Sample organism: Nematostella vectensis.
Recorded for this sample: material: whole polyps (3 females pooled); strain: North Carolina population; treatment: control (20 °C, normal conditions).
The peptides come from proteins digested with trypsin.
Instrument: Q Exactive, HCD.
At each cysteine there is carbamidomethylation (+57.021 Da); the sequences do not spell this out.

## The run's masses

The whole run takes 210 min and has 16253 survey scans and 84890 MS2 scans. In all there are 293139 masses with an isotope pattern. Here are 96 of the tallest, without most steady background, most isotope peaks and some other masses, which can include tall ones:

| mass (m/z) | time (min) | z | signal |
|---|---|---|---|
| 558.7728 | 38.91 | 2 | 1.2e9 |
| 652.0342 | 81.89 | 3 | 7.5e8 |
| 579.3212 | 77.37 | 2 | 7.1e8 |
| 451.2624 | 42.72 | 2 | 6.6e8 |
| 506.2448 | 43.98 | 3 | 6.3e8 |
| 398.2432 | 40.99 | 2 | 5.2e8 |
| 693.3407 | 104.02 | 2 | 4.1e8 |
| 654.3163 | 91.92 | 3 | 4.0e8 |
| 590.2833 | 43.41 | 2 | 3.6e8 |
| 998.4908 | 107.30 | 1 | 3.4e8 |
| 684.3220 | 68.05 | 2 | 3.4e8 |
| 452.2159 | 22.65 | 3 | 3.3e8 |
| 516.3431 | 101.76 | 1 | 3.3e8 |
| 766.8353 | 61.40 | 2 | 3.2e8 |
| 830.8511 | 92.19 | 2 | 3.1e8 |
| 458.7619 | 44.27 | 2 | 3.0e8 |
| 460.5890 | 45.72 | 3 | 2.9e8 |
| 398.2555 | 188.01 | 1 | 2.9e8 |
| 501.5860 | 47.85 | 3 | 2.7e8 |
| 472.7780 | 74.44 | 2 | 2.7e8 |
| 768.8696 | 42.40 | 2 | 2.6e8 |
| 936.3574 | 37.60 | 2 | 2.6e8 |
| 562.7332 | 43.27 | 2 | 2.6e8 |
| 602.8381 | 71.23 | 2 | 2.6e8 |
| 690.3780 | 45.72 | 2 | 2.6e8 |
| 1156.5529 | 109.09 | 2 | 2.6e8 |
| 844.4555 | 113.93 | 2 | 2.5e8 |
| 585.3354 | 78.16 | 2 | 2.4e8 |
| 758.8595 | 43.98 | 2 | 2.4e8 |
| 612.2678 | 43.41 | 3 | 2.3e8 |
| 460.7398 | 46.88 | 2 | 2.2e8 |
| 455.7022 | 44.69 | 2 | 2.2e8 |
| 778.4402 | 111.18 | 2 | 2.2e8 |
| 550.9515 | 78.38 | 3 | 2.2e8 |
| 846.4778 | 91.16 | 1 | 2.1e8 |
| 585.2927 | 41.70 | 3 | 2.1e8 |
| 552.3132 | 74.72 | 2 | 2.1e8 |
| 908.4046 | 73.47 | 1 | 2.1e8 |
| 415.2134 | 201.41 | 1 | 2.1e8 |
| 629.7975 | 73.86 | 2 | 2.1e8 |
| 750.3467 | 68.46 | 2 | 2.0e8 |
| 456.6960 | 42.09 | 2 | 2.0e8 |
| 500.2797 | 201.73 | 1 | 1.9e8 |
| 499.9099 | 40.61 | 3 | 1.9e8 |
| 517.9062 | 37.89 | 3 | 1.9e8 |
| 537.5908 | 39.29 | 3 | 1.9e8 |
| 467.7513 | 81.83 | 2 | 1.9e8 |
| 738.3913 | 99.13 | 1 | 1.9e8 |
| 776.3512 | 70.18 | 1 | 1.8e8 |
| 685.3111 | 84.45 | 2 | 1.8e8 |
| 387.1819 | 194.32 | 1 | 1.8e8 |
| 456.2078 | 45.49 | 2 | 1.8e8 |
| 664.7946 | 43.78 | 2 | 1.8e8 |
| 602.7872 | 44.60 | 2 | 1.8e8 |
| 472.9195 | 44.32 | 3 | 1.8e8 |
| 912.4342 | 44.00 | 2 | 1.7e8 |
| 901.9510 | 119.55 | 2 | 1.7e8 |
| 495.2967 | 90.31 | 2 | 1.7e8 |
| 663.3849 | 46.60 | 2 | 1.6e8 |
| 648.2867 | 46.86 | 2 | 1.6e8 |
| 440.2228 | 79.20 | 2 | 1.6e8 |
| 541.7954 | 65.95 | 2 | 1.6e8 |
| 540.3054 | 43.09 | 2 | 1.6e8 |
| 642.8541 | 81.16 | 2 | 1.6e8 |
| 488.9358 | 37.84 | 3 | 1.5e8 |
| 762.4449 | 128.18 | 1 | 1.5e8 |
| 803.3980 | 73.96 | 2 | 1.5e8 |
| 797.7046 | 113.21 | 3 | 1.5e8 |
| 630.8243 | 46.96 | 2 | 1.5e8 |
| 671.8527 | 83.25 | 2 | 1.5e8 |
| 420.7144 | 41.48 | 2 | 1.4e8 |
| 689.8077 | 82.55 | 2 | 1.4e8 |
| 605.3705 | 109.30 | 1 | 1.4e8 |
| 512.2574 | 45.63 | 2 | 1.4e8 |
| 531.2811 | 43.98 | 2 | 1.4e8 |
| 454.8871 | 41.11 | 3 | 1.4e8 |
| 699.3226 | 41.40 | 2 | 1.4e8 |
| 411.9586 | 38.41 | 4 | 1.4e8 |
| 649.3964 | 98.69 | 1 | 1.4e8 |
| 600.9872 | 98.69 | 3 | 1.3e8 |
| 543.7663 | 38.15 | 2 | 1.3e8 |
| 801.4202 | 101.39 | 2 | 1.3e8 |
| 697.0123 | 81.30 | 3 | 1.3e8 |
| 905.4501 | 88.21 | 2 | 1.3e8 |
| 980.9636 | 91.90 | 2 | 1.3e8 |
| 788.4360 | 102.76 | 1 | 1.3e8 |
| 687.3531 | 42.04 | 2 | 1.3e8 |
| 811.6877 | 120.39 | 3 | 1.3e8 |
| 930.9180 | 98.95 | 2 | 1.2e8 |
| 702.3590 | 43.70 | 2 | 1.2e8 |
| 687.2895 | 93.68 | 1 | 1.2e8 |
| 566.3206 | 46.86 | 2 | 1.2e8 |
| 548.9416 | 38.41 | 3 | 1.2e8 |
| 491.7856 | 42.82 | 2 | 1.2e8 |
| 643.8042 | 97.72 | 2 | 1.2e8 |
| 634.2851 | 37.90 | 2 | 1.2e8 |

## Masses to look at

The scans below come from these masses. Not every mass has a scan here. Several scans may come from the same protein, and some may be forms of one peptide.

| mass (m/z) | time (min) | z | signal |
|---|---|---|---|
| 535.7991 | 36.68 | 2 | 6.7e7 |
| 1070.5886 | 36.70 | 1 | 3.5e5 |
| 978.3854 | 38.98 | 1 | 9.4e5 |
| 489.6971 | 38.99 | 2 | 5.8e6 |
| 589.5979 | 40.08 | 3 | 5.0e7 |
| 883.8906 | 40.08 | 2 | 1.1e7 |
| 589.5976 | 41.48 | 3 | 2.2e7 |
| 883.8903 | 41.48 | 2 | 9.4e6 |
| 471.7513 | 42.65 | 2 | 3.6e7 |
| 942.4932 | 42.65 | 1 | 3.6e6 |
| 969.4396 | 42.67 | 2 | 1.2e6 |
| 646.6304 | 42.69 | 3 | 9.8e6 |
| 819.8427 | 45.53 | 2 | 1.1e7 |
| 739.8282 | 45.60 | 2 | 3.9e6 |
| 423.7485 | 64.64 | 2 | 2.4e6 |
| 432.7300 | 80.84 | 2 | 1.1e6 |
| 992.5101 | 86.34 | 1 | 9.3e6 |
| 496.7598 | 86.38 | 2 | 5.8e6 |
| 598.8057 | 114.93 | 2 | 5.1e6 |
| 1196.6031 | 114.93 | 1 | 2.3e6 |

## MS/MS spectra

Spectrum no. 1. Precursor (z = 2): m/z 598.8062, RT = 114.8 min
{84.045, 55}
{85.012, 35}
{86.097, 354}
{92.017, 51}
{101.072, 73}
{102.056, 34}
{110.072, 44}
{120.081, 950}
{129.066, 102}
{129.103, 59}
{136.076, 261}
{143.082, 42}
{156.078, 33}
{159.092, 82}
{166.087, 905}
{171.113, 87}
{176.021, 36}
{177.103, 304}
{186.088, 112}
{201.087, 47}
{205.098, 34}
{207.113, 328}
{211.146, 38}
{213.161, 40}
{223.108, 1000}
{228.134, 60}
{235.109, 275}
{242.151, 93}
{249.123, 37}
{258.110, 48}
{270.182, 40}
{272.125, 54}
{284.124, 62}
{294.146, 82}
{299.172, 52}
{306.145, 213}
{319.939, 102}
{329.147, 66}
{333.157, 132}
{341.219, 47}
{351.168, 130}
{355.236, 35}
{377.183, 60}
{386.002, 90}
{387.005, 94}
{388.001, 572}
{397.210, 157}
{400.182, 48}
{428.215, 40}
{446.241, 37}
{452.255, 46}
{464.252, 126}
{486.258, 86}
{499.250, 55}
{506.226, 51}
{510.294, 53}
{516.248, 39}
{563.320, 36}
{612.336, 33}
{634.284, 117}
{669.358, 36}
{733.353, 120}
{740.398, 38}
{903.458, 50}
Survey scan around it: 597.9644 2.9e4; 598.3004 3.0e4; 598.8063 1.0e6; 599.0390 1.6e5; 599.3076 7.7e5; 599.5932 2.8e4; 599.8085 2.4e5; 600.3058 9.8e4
Assignments: y1 166.087; y2 223.108; y3 294.146; y4 351.168; y5 464.252; y6 563.320; b2 235.109; b3 306.145; b4 377.183; b5 506.226; b6 634.284; b7 733.353; b9 903.458; y2-H2O 205.098; y4-H2O 333.157; a2 207.113; int. GA 129.066; int. AA 143.082; int. LG 171.113; int. GAG 186.088; int. AE 201.087; int. VL 213.161; int. QV 228.134; int. LGA 242.151; int. EQ 258.110; int. VLG 270.182; int. AAE 272.125; int. LGAG 299.172; int. AEQ 329.147; int. QVL 341.219; int. AAEQ 400.182; int. AEQV 428.215; imm(E-H2O) 84.045; imm(L/I) 86.097; imm(Q) 101.072; imm(E) 102.056; imm(F) 120.081; imm(Y) 136.076
Peptide: AYAAEQVLGAGF
Assignment confidence: near certain, 99%
Runners-up: -
Source protein: LIM zinc-binding domain-containing protein (NEMVEDRAFT_v1g214299, A7SLW0)

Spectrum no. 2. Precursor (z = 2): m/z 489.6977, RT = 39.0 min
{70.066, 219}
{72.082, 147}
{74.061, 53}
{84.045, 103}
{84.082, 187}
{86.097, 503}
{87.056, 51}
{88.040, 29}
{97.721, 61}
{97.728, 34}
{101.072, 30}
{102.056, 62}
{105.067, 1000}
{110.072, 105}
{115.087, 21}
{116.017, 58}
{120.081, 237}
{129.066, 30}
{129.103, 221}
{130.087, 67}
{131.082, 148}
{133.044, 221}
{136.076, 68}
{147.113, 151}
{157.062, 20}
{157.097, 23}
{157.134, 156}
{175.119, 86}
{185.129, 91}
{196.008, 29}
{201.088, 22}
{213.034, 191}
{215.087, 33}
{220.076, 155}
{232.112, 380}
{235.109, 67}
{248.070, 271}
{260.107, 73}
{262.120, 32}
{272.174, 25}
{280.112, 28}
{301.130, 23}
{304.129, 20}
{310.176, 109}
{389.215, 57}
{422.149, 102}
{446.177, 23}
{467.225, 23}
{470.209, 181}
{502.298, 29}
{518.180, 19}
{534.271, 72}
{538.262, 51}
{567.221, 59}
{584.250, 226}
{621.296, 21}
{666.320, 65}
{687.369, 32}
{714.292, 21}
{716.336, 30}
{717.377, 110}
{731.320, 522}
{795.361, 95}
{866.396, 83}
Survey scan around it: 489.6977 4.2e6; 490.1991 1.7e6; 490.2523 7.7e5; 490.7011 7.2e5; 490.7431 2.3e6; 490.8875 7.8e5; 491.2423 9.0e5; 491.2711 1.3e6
Assignments: y1 147.113; y2 310.176; y3 470.209; y4 584.250; y5 731.320; y6^2 446.177; b2 248.070; y1-H2O 129.103; y1-NH3 130.087; y4-NH3 567.221; y5-NH3 714.292; a2 220.076; int. CFN 422.149; imm(K-NH3) 84.082; imm(N) 87.056; imm(F) 120.081; imm(C(cam)) 133.044; imm(Y) 136.076
Peptide: SCFNCYK
Assignment confidence: near certain, 99%
Runners-up: -
Source protein: LIM zinc-binding domain-containing protein (NEMVEDRAFT_v1g214299, A7SLW0)

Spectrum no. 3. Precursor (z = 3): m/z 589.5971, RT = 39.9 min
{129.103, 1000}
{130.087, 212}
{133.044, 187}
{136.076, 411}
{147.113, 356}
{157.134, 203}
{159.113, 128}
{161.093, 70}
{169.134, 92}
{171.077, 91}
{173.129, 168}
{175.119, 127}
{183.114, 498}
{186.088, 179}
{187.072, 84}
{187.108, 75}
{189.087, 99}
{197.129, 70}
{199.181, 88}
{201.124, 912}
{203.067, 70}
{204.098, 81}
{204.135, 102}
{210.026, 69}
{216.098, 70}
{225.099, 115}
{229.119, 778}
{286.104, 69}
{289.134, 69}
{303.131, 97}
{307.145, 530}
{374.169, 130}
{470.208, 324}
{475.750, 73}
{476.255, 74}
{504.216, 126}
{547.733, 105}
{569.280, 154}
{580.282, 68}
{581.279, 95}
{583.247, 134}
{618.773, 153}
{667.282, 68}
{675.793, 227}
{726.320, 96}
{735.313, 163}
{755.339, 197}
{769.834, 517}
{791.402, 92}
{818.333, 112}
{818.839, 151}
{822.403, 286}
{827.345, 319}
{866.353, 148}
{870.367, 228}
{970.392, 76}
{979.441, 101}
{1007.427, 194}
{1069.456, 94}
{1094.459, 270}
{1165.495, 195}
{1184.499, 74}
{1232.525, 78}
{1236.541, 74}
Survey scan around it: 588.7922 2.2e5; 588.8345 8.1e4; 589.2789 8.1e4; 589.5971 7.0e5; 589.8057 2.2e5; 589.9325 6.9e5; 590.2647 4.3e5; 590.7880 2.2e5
Assignments: y1 147.113; y2 307.145; y3 470.208; y4 569.280; y6 755.339; y7 870.367; y8 1007.427; y8^2 504.216; y9 1094.459; y9^2 547.733; y10 1165.495; y10^2 583.247; y11 1236.541; y11^2 618.773; y12^2 675.793; y13^2 726.320; y14^2 769.834; y15^2 827.345; b2 229.119; b11 1069.456; y1-H2O 129.103; y1-NH3 130.087; y2-H2O 289.134; y12-NH3^2 667.282; y15-H2O^2 818.333; y15-NH3^2 818.839; a2 201.124; int. ST-CO 161.093; int. ST-H2O 171.077; int. NA 186.088; int. GE 187.072; int. ST 189.087; int. DS 203.067; int. TN 216.098; int. SH 225.099; int. STN 303.131; int. STNA 374.169; imm(C(cam)) 133.044; imm(Y) 136.076
Peptide: LDSTNAASHDGEVYCK
Assignment confidence: near certain, 99%
Runners-up: -
Source protein: LIM zinc-binding domain-containing protein (NEMVEDRAFT_v1g214299, A7SLW0)

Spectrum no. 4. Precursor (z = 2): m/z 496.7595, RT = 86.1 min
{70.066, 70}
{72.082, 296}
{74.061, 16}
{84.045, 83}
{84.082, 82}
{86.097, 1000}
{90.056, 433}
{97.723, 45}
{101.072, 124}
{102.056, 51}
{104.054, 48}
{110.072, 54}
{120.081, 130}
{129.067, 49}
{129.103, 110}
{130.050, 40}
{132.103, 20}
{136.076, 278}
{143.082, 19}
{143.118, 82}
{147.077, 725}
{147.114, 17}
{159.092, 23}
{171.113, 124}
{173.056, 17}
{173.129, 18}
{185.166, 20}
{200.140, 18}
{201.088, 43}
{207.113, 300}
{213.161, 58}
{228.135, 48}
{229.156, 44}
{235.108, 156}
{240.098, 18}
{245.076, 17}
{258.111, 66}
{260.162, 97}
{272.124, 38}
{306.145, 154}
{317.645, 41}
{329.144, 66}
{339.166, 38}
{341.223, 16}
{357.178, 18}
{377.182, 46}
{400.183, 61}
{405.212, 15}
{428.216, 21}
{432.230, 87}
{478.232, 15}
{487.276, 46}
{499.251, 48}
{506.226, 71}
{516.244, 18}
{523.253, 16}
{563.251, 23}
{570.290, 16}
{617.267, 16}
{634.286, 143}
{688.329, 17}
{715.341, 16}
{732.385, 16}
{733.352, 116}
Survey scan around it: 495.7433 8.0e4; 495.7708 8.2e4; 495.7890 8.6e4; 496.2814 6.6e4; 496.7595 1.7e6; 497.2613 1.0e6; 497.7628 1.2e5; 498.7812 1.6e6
Against scan 1, this peptide measures about 204.09 Da lighter. Shared peaks include scan 1's b2, b3, b4, b5, b6 and b7. Shifted by that mass: that scan's y3 to 90.056 (y1 here), y4 to 147.077 (y2 here), y5 to 260.162 (y3 here).
Assignments: y1 90.056; y2 147.077; y3 260.162; b2 235.108; b3 306.145; b4 377.182; b5 506.226; b6 634.286; b7 733.352; y2-H2O 129.067; b7-H2O 715.341; a2 207.113; a5 478.232; int. AA 143.082; int. LG-CO 143.118; int. LG 171.113; int. VL-CO 185.166; int. QV-CO 200.140; int. AE 201.088; int. VL 213.161; int. QV 228.135; int. EQ-H2O 240.098; int. EQ 258.111; int. AAE 272.124; int. AEQ 329.144; int. EQV-H2O 339.166; int. EQV 357.178; int. AAEQ 400.183; int. AEQV 428.216; imm(V) 72.082; imm(E-H2O) 84.045; imm(L/I) 86.097; imm(Q) 101.072; imm(E) 102.056; imm(Y) 136.076
Peptide: AYAAEQVLGA
Assignment confidence: near certain, 99%
Runners-up: -
Source protein: LIM zinc-binding domain-containing protein (NEMVEDRAFT_v1g214299, A7SLW0)

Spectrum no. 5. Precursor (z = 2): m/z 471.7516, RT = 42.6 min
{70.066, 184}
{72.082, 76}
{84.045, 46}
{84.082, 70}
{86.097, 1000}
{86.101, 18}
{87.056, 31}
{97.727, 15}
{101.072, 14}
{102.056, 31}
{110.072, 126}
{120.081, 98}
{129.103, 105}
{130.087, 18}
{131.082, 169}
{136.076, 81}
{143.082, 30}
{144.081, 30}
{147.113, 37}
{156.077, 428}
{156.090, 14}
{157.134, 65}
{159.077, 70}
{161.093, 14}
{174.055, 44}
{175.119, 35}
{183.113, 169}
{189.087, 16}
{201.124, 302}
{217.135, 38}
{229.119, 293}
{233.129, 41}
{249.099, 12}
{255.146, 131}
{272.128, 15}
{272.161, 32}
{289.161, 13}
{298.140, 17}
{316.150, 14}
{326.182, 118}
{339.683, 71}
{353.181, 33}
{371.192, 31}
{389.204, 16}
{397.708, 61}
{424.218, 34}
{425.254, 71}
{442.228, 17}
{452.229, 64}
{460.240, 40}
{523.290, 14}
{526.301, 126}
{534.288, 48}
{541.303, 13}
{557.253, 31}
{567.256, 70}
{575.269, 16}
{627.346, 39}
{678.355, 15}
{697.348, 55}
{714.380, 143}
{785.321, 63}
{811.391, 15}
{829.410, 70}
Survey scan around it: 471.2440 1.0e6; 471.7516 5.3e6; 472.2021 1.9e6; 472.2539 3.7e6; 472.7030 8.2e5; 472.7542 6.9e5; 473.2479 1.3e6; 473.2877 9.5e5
Assignments: y1 156.077; y2 255.146; y3 326.182; y4 425.254; y5 526.301; y6 627.346; y7 714.380; y8 829.410; b2 229.119; b3 316.150; y8-H2O 811.391; b3-H2O 298.140; a2 201.124; int. ST-CO 161.093; int. ST 189.087; int. TVA 272.161; int. STTV 389.204; imm(V) 72.082; imm(L/I) 86.097; imm(H) 110.072
Peptide: LDSTTVAVH
Assignment confidence: near certain, 99%
Runners-up: -
Source protein: LIM zinc-binding domain-containing protein (NEMVEDRAFT_v1g214299, A7SLW0)

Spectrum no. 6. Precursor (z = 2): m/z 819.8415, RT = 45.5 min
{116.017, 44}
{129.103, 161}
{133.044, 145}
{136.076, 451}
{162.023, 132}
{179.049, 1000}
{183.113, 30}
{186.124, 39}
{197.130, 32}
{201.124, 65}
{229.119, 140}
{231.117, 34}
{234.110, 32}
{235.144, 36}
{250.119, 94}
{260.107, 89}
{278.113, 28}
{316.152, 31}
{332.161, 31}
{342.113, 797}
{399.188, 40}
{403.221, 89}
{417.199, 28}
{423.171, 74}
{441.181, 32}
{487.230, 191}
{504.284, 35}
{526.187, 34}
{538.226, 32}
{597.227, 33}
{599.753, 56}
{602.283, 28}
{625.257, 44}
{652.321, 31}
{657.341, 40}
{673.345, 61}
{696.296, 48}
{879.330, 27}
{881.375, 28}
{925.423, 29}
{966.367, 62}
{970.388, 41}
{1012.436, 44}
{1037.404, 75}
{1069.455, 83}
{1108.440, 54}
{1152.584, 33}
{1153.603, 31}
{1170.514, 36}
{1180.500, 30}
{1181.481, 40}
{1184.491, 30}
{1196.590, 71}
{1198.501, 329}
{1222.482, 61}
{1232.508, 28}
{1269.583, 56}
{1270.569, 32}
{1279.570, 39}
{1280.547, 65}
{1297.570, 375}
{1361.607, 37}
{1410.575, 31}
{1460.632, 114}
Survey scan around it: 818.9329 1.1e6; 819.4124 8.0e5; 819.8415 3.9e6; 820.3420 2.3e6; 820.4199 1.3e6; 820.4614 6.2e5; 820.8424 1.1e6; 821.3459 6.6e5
Compared with scan 3, the neutral mass is about 128.10 Da lighter. Shared peaks include scan 3's b2 and b11. Shifted by that mass: that scan's y2 to 179.049 (y1 here), y3 to 342.113 (y2 here), y4 to 441.181 (y3 here), y8 to 879.330 (y7 here), y9 to 966.367 (y8 here).
Assignments: y1 179.049; y2 342.113; y3 441.181; y7 879.330; y8 966.367; y9 1037.404; y10 1108.440; y11 1222.482; y13 1410.575; b2 229.119; b3 316.152; b4 417.199; b6 602.283; b10 1012.436; b11 1069.455; b12 1198.501; b12^2 599.753; b13 1297.570; b14 1460.632; y3-H2O 423.171; b4-H2O 399.188; b12-H2O 1180.500; b12-NH3 1181.481; b13-H2O 1279.570; b13-NH3 1280.547; a2 201.124; imm(C(cam)) 133.044; imm(Y) 136.076
Peptide: LDSTNAASHDGEVYC
Assignment confidence: near certain, 99%
Runners-up: -
Source protein: LIM zinc-binding domain-containing protein (NEMVEDRAFT_v1g214299, A7SLW0)

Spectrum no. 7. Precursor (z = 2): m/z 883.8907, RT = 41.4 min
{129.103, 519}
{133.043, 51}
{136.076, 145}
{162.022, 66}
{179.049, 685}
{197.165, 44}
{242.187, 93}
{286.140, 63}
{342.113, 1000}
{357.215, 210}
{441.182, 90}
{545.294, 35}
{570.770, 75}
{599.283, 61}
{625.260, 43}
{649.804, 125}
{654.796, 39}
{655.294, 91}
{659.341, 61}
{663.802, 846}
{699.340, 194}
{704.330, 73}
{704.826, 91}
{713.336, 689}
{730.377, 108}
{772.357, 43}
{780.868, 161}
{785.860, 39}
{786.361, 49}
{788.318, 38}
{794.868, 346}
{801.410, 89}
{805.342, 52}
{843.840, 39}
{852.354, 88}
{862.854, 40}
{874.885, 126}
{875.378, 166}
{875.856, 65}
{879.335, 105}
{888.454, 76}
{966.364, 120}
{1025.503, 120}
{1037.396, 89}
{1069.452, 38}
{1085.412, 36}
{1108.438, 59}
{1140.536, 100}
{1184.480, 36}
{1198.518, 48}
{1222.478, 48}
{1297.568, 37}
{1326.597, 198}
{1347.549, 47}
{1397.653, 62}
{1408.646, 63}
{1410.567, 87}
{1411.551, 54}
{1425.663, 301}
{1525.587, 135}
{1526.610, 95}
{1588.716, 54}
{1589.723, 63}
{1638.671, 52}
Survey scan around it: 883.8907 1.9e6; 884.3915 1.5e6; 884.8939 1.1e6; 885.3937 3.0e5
Relative to scan 6, the neutral mass is about 128.10 Da heavier. Recurring here: that scan's y2, y3, y7, y8, y9, y10, y11 and y13. Moved by the same mass: that scan's b2 to 357.215 (b3 here), b4 to 545.294 (b5 here), b6 to 730.377 (b7 here), b10 to 1140.536 (b11 here), b12 to 1326.597 (b13 here).
Assignments: y1 179.049; y2 342.113; y3 441.182; y7 879.335; y8 966.364; y9 1037.396; y10 1108.438; y11 1222.478; y13 1410.567; y14 1525.587; y15 1638.671; b2 242.187; b3 357.215; b5 545.294; b6 659.341; b7 730.377; b8 801.410; b9 888.454; b10 1025.503; b11 1140.536; b11^2 570.770; b12^2 599.283; b13 1326.597; b13^2 663.802; b14 1425.663; b14^2 713.336; b15 1588.716; b15^2 794.868; b13-H2O^2 654.796; b13-NH3^2 655.294; b14-NH3 1408.646; b14-H2O^2 704.330; b14-NH3^2 704.826; b15-H2O^2 785.860; b15-NH3^2 786.361; parent-H2O^2 874.885; parent-NH3^2 875.378; int. GEV 286.140; imm(C(cam)) 133.043; imm(Y) 136.076; b15+i 1589.723
Peptide: KLDSTNAASHDGEVYC
Assignment confidence: near certain, 99%
Runners-up: -
Source protein: LIM zinc-binding domain-containing protein (NEMVEDRAFT_v1g214299, A7SLW0)

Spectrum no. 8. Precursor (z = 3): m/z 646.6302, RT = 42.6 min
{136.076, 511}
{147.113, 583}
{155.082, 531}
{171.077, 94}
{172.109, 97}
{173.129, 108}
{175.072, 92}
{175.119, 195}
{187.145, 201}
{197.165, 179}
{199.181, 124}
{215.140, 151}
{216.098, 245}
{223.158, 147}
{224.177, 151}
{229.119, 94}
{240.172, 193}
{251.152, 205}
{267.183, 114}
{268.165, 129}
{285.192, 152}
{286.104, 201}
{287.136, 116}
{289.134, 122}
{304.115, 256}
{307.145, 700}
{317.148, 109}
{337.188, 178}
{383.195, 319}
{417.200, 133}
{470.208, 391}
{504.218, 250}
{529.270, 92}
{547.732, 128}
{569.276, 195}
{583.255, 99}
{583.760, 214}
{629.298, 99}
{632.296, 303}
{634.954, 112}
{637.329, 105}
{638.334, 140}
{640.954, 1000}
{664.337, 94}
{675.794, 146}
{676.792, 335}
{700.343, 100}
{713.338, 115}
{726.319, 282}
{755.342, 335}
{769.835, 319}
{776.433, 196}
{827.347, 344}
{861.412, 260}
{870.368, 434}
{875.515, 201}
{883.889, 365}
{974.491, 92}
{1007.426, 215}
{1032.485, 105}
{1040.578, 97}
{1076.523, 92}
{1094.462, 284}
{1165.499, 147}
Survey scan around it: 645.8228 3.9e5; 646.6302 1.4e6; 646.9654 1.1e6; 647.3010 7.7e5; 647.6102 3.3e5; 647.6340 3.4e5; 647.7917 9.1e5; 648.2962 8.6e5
Against scan 3, this peptide measures about 171.10 Da heavier. Recurring here: that scan's y9, y9^2, y10, y10^2, y12^2, y13^2, y14^2 and y15^2.
Assignments: y1 147.113; y2 307.145; y3 470.208; y4 569.276; y6 755.342; y7 870.368; y8 1007.426; y8^2 504.218; y9 1094.462; y9^2 547.732; y10 1165.499; y10^2 583.255; y12^2 675.794; y13^2 726.319; y14^2 769.835; y15^2 827.347; y16^2 883.889; b1 172.109; b2 285.192; y2-H2O 289.134; b2-H2O 267.183; b2-NH3 268.165; b3-NH3 383.195; b11-NH3^2 583.760; b13-NH3^2 676.792; parent-NH3^3 640.954; int. TN 216.098; int. LD 229.119; int. DST-H2O 286.104; int. TNA 287.136; int. DST 304.115; int. LDST 417.200; imm(Y) 136.076
Peptide: (carb)-KLDSTNAASHDGEVYCK
Assignment confidence: very likely, 90%
Runners-up: -
Source protein: LIM zinc-binding domain-containing protein (NEMVEDRAFT_v1g214299, A7SLW0)

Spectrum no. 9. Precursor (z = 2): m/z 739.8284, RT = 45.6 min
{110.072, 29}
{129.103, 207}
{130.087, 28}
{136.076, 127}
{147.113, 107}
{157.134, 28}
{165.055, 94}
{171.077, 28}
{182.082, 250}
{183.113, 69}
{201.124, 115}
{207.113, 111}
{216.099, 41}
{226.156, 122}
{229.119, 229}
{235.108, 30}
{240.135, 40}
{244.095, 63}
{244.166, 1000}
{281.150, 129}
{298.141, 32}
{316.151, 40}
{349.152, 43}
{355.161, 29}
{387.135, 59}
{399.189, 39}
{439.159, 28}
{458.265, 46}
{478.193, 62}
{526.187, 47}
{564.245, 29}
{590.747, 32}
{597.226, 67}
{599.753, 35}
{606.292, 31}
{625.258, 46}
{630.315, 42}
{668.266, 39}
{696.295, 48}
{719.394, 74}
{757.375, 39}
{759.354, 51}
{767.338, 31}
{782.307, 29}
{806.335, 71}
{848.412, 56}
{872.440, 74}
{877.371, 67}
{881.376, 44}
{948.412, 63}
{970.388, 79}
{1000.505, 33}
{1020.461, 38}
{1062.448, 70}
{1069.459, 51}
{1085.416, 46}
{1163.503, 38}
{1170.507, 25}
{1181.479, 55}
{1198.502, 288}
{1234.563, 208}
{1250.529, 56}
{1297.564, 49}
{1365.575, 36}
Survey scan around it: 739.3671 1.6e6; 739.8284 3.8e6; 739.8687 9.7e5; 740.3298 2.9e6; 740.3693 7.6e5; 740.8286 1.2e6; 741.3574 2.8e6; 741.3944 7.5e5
Relative to scan 6, the neutral mass is about 160.03 Da lighter. Recurring here: that scan's b2, b3, b11, b12, b12^2 and b13. Moved by the same mass: scan 6's y2 to 182.082 (y1 here), y3 to 281.150 (y2 here), y8 to 806.335 (y7 here), y9 to 877.371 (y8 here), y10 to 948.412 (y9 here).
Assignments: y1 182.082; y2 281.150; y7 806.335; y8 877.371; y9 948.412; y10 1062.448; y11 1163.503; y12 1250.529; b2 229.119; b3 316.151; b11 1069.459; b12 1198.502; b12^2 599.753; b13 1297.564; b3-H2O 298.141; b4-H2O 399.189; b12-NH3 1181.479; b12-H2O^2 590.747; a2 201.124; a12 1170.507; int. HDGE 439.159; imm(H) 110.072; imm(Y) 136.076
Peptide: LDSTNAASHDGEVY
Assignment confidence: near certain, 99%
Runners-up: -
Source protein: LIM zinc-binding domain-containing protein (NEMVEDRAFT_v1g214299, A7SLW0)

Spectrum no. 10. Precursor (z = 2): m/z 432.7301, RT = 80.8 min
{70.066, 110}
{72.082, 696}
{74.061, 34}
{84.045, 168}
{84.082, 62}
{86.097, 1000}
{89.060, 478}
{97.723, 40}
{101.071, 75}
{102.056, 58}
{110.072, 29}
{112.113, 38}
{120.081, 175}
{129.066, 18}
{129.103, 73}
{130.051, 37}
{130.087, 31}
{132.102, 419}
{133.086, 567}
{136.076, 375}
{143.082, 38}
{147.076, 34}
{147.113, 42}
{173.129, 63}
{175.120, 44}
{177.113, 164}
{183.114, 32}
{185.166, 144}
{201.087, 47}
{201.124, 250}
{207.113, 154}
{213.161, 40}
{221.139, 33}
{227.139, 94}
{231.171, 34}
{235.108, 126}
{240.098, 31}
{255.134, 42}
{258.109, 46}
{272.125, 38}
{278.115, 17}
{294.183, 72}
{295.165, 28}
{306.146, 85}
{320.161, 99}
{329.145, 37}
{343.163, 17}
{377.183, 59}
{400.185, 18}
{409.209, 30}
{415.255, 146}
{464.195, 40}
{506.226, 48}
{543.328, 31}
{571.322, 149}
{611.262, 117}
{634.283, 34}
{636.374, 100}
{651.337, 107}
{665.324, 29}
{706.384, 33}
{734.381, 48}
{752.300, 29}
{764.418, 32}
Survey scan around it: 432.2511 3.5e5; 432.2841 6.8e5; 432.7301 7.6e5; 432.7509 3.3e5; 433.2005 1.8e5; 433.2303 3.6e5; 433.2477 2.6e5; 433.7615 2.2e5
Relative to scan 4, the neutral mass is about 128.06 Da lighter. Shared peaks include that scan's b2, b3, b4, b5 and b6. Shifted by that mass: scan 4's y3 to 132.102 (y1 here).
Assignments: y1 132.102; y2 231.171; b2 235.108; b3 306.146; b4 377.183; b5 506.226; b6 634.283; y2-H2O 213.161; a2 207.113; int. AA 143.082; int. AE 201.087; int. EQ-H2O 240.098; int. EQ 258.109; int. AAE 272.125; int. AEQ 329.145; int. AAEQ 400.185; imm(V) 72.082; imm(E-H2O) 84.045; imm(L/I) 86.097; imm(Q) 101.071; imm(E) 102.056; imm(Y) 136.076
Peptide: AYAAEQVL
Assignment confidence: likely, 70%
Runners-up: something unlisted, long shot, 30%
Source protein: LIM zinc-binding domain-containing protein (NEMVEDRAFT_v1g214299, A7SLW0), if the peptide is right

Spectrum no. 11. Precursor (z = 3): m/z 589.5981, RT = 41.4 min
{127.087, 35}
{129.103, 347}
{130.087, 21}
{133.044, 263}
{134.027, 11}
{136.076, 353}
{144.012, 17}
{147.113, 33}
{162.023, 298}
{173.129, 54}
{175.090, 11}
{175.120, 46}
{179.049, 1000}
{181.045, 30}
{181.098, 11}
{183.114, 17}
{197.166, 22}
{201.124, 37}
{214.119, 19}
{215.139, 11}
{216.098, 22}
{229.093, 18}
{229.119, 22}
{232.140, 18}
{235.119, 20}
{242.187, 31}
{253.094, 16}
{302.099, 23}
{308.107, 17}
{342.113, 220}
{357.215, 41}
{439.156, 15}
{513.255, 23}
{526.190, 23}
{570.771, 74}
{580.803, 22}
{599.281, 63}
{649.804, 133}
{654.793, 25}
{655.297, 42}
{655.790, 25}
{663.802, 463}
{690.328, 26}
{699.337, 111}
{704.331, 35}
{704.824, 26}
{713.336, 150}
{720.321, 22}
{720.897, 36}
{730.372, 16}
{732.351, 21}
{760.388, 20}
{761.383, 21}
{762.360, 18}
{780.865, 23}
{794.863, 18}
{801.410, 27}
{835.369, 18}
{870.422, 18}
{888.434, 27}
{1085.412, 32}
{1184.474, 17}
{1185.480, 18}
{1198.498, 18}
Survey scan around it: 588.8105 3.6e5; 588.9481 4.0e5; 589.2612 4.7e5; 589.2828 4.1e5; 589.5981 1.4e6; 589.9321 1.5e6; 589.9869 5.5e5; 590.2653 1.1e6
Same neutral mass as scan 7, in a different charge state and at about the same time. Shared peaks include that scan's b9, b11^2, b12^2, b13^2, b14^2, b15^2, y1 and y2.
Assignments: y1 179.049; y2 342.113; b2 242.187; b3 357.215; b7 730.372; b8 801.410; b9 888.434; b10^2 513.255; b11^2 570.771; b12^2 599.281; b13^2 663.802; b14^2 713.336; b15^2 794.863; b13-H2O^2 654.793; b14-H2O^2 704.331; b14-NH3^2 704.824; int. LD-CO 201.124; int. TN 216.098; int. LD 229.119; int. HD 253.094; int. DGE 302.099; int. HDGE 439.156; imm(C(cam)) 133.044; imm(Y) 136.076
Peptide: KLDSTNAASHDGEVYC
Assignment confidence: near certain, 99%
Runners-up: -
Source protein: LIM zinc-binding domain-containing protein (NEMVEDRAFT_v1g214299, A7SLW0)

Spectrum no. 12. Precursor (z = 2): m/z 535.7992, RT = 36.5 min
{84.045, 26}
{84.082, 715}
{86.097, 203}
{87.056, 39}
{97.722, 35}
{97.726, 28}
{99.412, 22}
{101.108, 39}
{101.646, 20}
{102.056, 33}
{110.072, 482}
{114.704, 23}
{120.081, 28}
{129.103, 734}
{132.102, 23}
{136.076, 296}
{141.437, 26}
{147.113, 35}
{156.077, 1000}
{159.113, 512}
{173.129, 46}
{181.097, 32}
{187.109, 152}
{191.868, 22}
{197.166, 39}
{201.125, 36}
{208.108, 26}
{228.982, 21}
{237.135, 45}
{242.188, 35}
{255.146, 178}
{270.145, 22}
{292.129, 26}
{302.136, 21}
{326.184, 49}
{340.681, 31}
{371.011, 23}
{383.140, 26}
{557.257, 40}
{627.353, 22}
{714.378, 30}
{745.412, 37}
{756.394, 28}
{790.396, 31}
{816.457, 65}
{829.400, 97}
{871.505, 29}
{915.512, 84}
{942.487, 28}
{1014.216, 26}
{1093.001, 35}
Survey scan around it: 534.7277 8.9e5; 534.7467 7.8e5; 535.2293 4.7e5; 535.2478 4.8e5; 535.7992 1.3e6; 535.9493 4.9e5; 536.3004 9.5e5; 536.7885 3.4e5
Against scan 5, the neutral mass is about 128.10 Da heavier. The peaks in common include that scan's y1, y2, y3, y6, y7 and y8.
Assignments: y1 156.077; y2 255.146; y3 326.184; y6 627.353; y7 714.378; y8 829.400; y9 942.487; b2 242.188; b7 745.412; b8 816.457; b9 915.512; y2-H2O 237.135; a1 101.108; int. TV-CO 173.129; int. TV 201.125; imm(K-NH3) 84.082; imm(L/I) 86.097; imm(H) 110.072
Peptide: KLDSTTVAVH
Assignment confidence: near certain, 99%
Runners-up: -
Source protein: LIM zinc-binding domain-containing protein (NEMVEDRAFT_v1g214299, A7SLW0)

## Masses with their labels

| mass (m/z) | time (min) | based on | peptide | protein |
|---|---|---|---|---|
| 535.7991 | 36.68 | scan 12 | KLDSTTVAVH | LIM zinc-binding domain-containing protein (A7SLW0) |
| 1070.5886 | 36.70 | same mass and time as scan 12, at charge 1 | KLDSTTVAVH | LIM zinc-binding domain-containing protein (A7SLW0) |
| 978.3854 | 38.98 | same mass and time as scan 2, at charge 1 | SCFNCYK | LIM zinc-binding domain-containing protein (A7SLW0) |
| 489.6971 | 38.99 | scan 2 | SCFNCYK | LIM zinc-binding domain-containing protein (A7SLW0) |
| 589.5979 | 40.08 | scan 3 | LDSTNAASHDGEVYCK | LIM zinc-binding domain-containing protein (A7SLW0) |
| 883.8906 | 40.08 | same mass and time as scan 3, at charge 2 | LDSTNAASHDGEVYCK | LIM zinc-binding domain-containing protein (A7SLW0) |
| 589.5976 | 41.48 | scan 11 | KLDSTNAASHDGEVYC | LIM zinc-binding domain-containing protein (A7SLW0) |
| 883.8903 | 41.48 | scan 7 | KLDSTNAASHDGEVYC | LIM zinc-binding domain-containing protein (A7SLW0) |
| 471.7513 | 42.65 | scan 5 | LDSTTVAVH | LIM zinc-binding domain-containing protein (A7SLW0) |
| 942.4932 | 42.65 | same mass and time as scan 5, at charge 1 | LDSTTVAVH | LIM zinc-binding domain-containing protein (A7SLW0) |
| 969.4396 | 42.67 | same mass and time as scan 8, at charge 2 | (carb)-KLDSTNAASHDGEVYCK | LIM zinc-binding domain-containing protein (A7SLW0) |
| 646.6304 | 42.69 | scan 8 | (carb)-KLDSTNAASHDGEVYCK | LIM zinc-binding domain-containing protein (A7SLW0) |
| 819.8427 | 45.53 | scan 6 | LDSTNAASHDGEVYC | LIM zinc-binding domain-containing protein (A7SLW0) |
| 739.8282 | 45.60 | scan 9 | LDSTNAASHDGEVY | LIM zinc-binding domain-containing protein (A7SLW0) |
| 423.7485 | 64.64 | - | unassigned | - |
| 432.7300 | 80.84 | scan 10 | AYAAEQVL (uncertain) | LIM zinc-binding domain-containing protein (A7SLW0), if the peptide is right |
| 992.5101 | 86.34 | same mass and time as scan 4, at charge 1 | AYAAEQVLGA | LIM zinc-binding domain-containing protein (A7SLW0) |
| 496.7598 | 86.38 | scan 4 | AYAAEQVLGA | LIM zinc-binding domain-containing protein (A7SLW0) |
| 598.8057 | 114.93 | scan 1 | AYAAEQVLGAGF | LIM zinc-binding domain-containing protein (A7SLW0) |
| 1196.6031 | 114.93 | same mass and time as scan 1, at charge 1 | AYAAEQVLGAGF | LIM zinc-binding domain-containing protein (A7SLW0) |

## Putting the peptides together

- Scans 1, 2, 3, 4, 5, 6, 7, 8, 9, 11 and 12: 10 peptides of LIM zinc-binding domain-containing protein (NEMVEDRAFT_v1g214299, A7SLW0). These scans cover residues 37-53, 95-106, 111-117 and 121-130 of its 162 residues. Scan 10 may belong here too.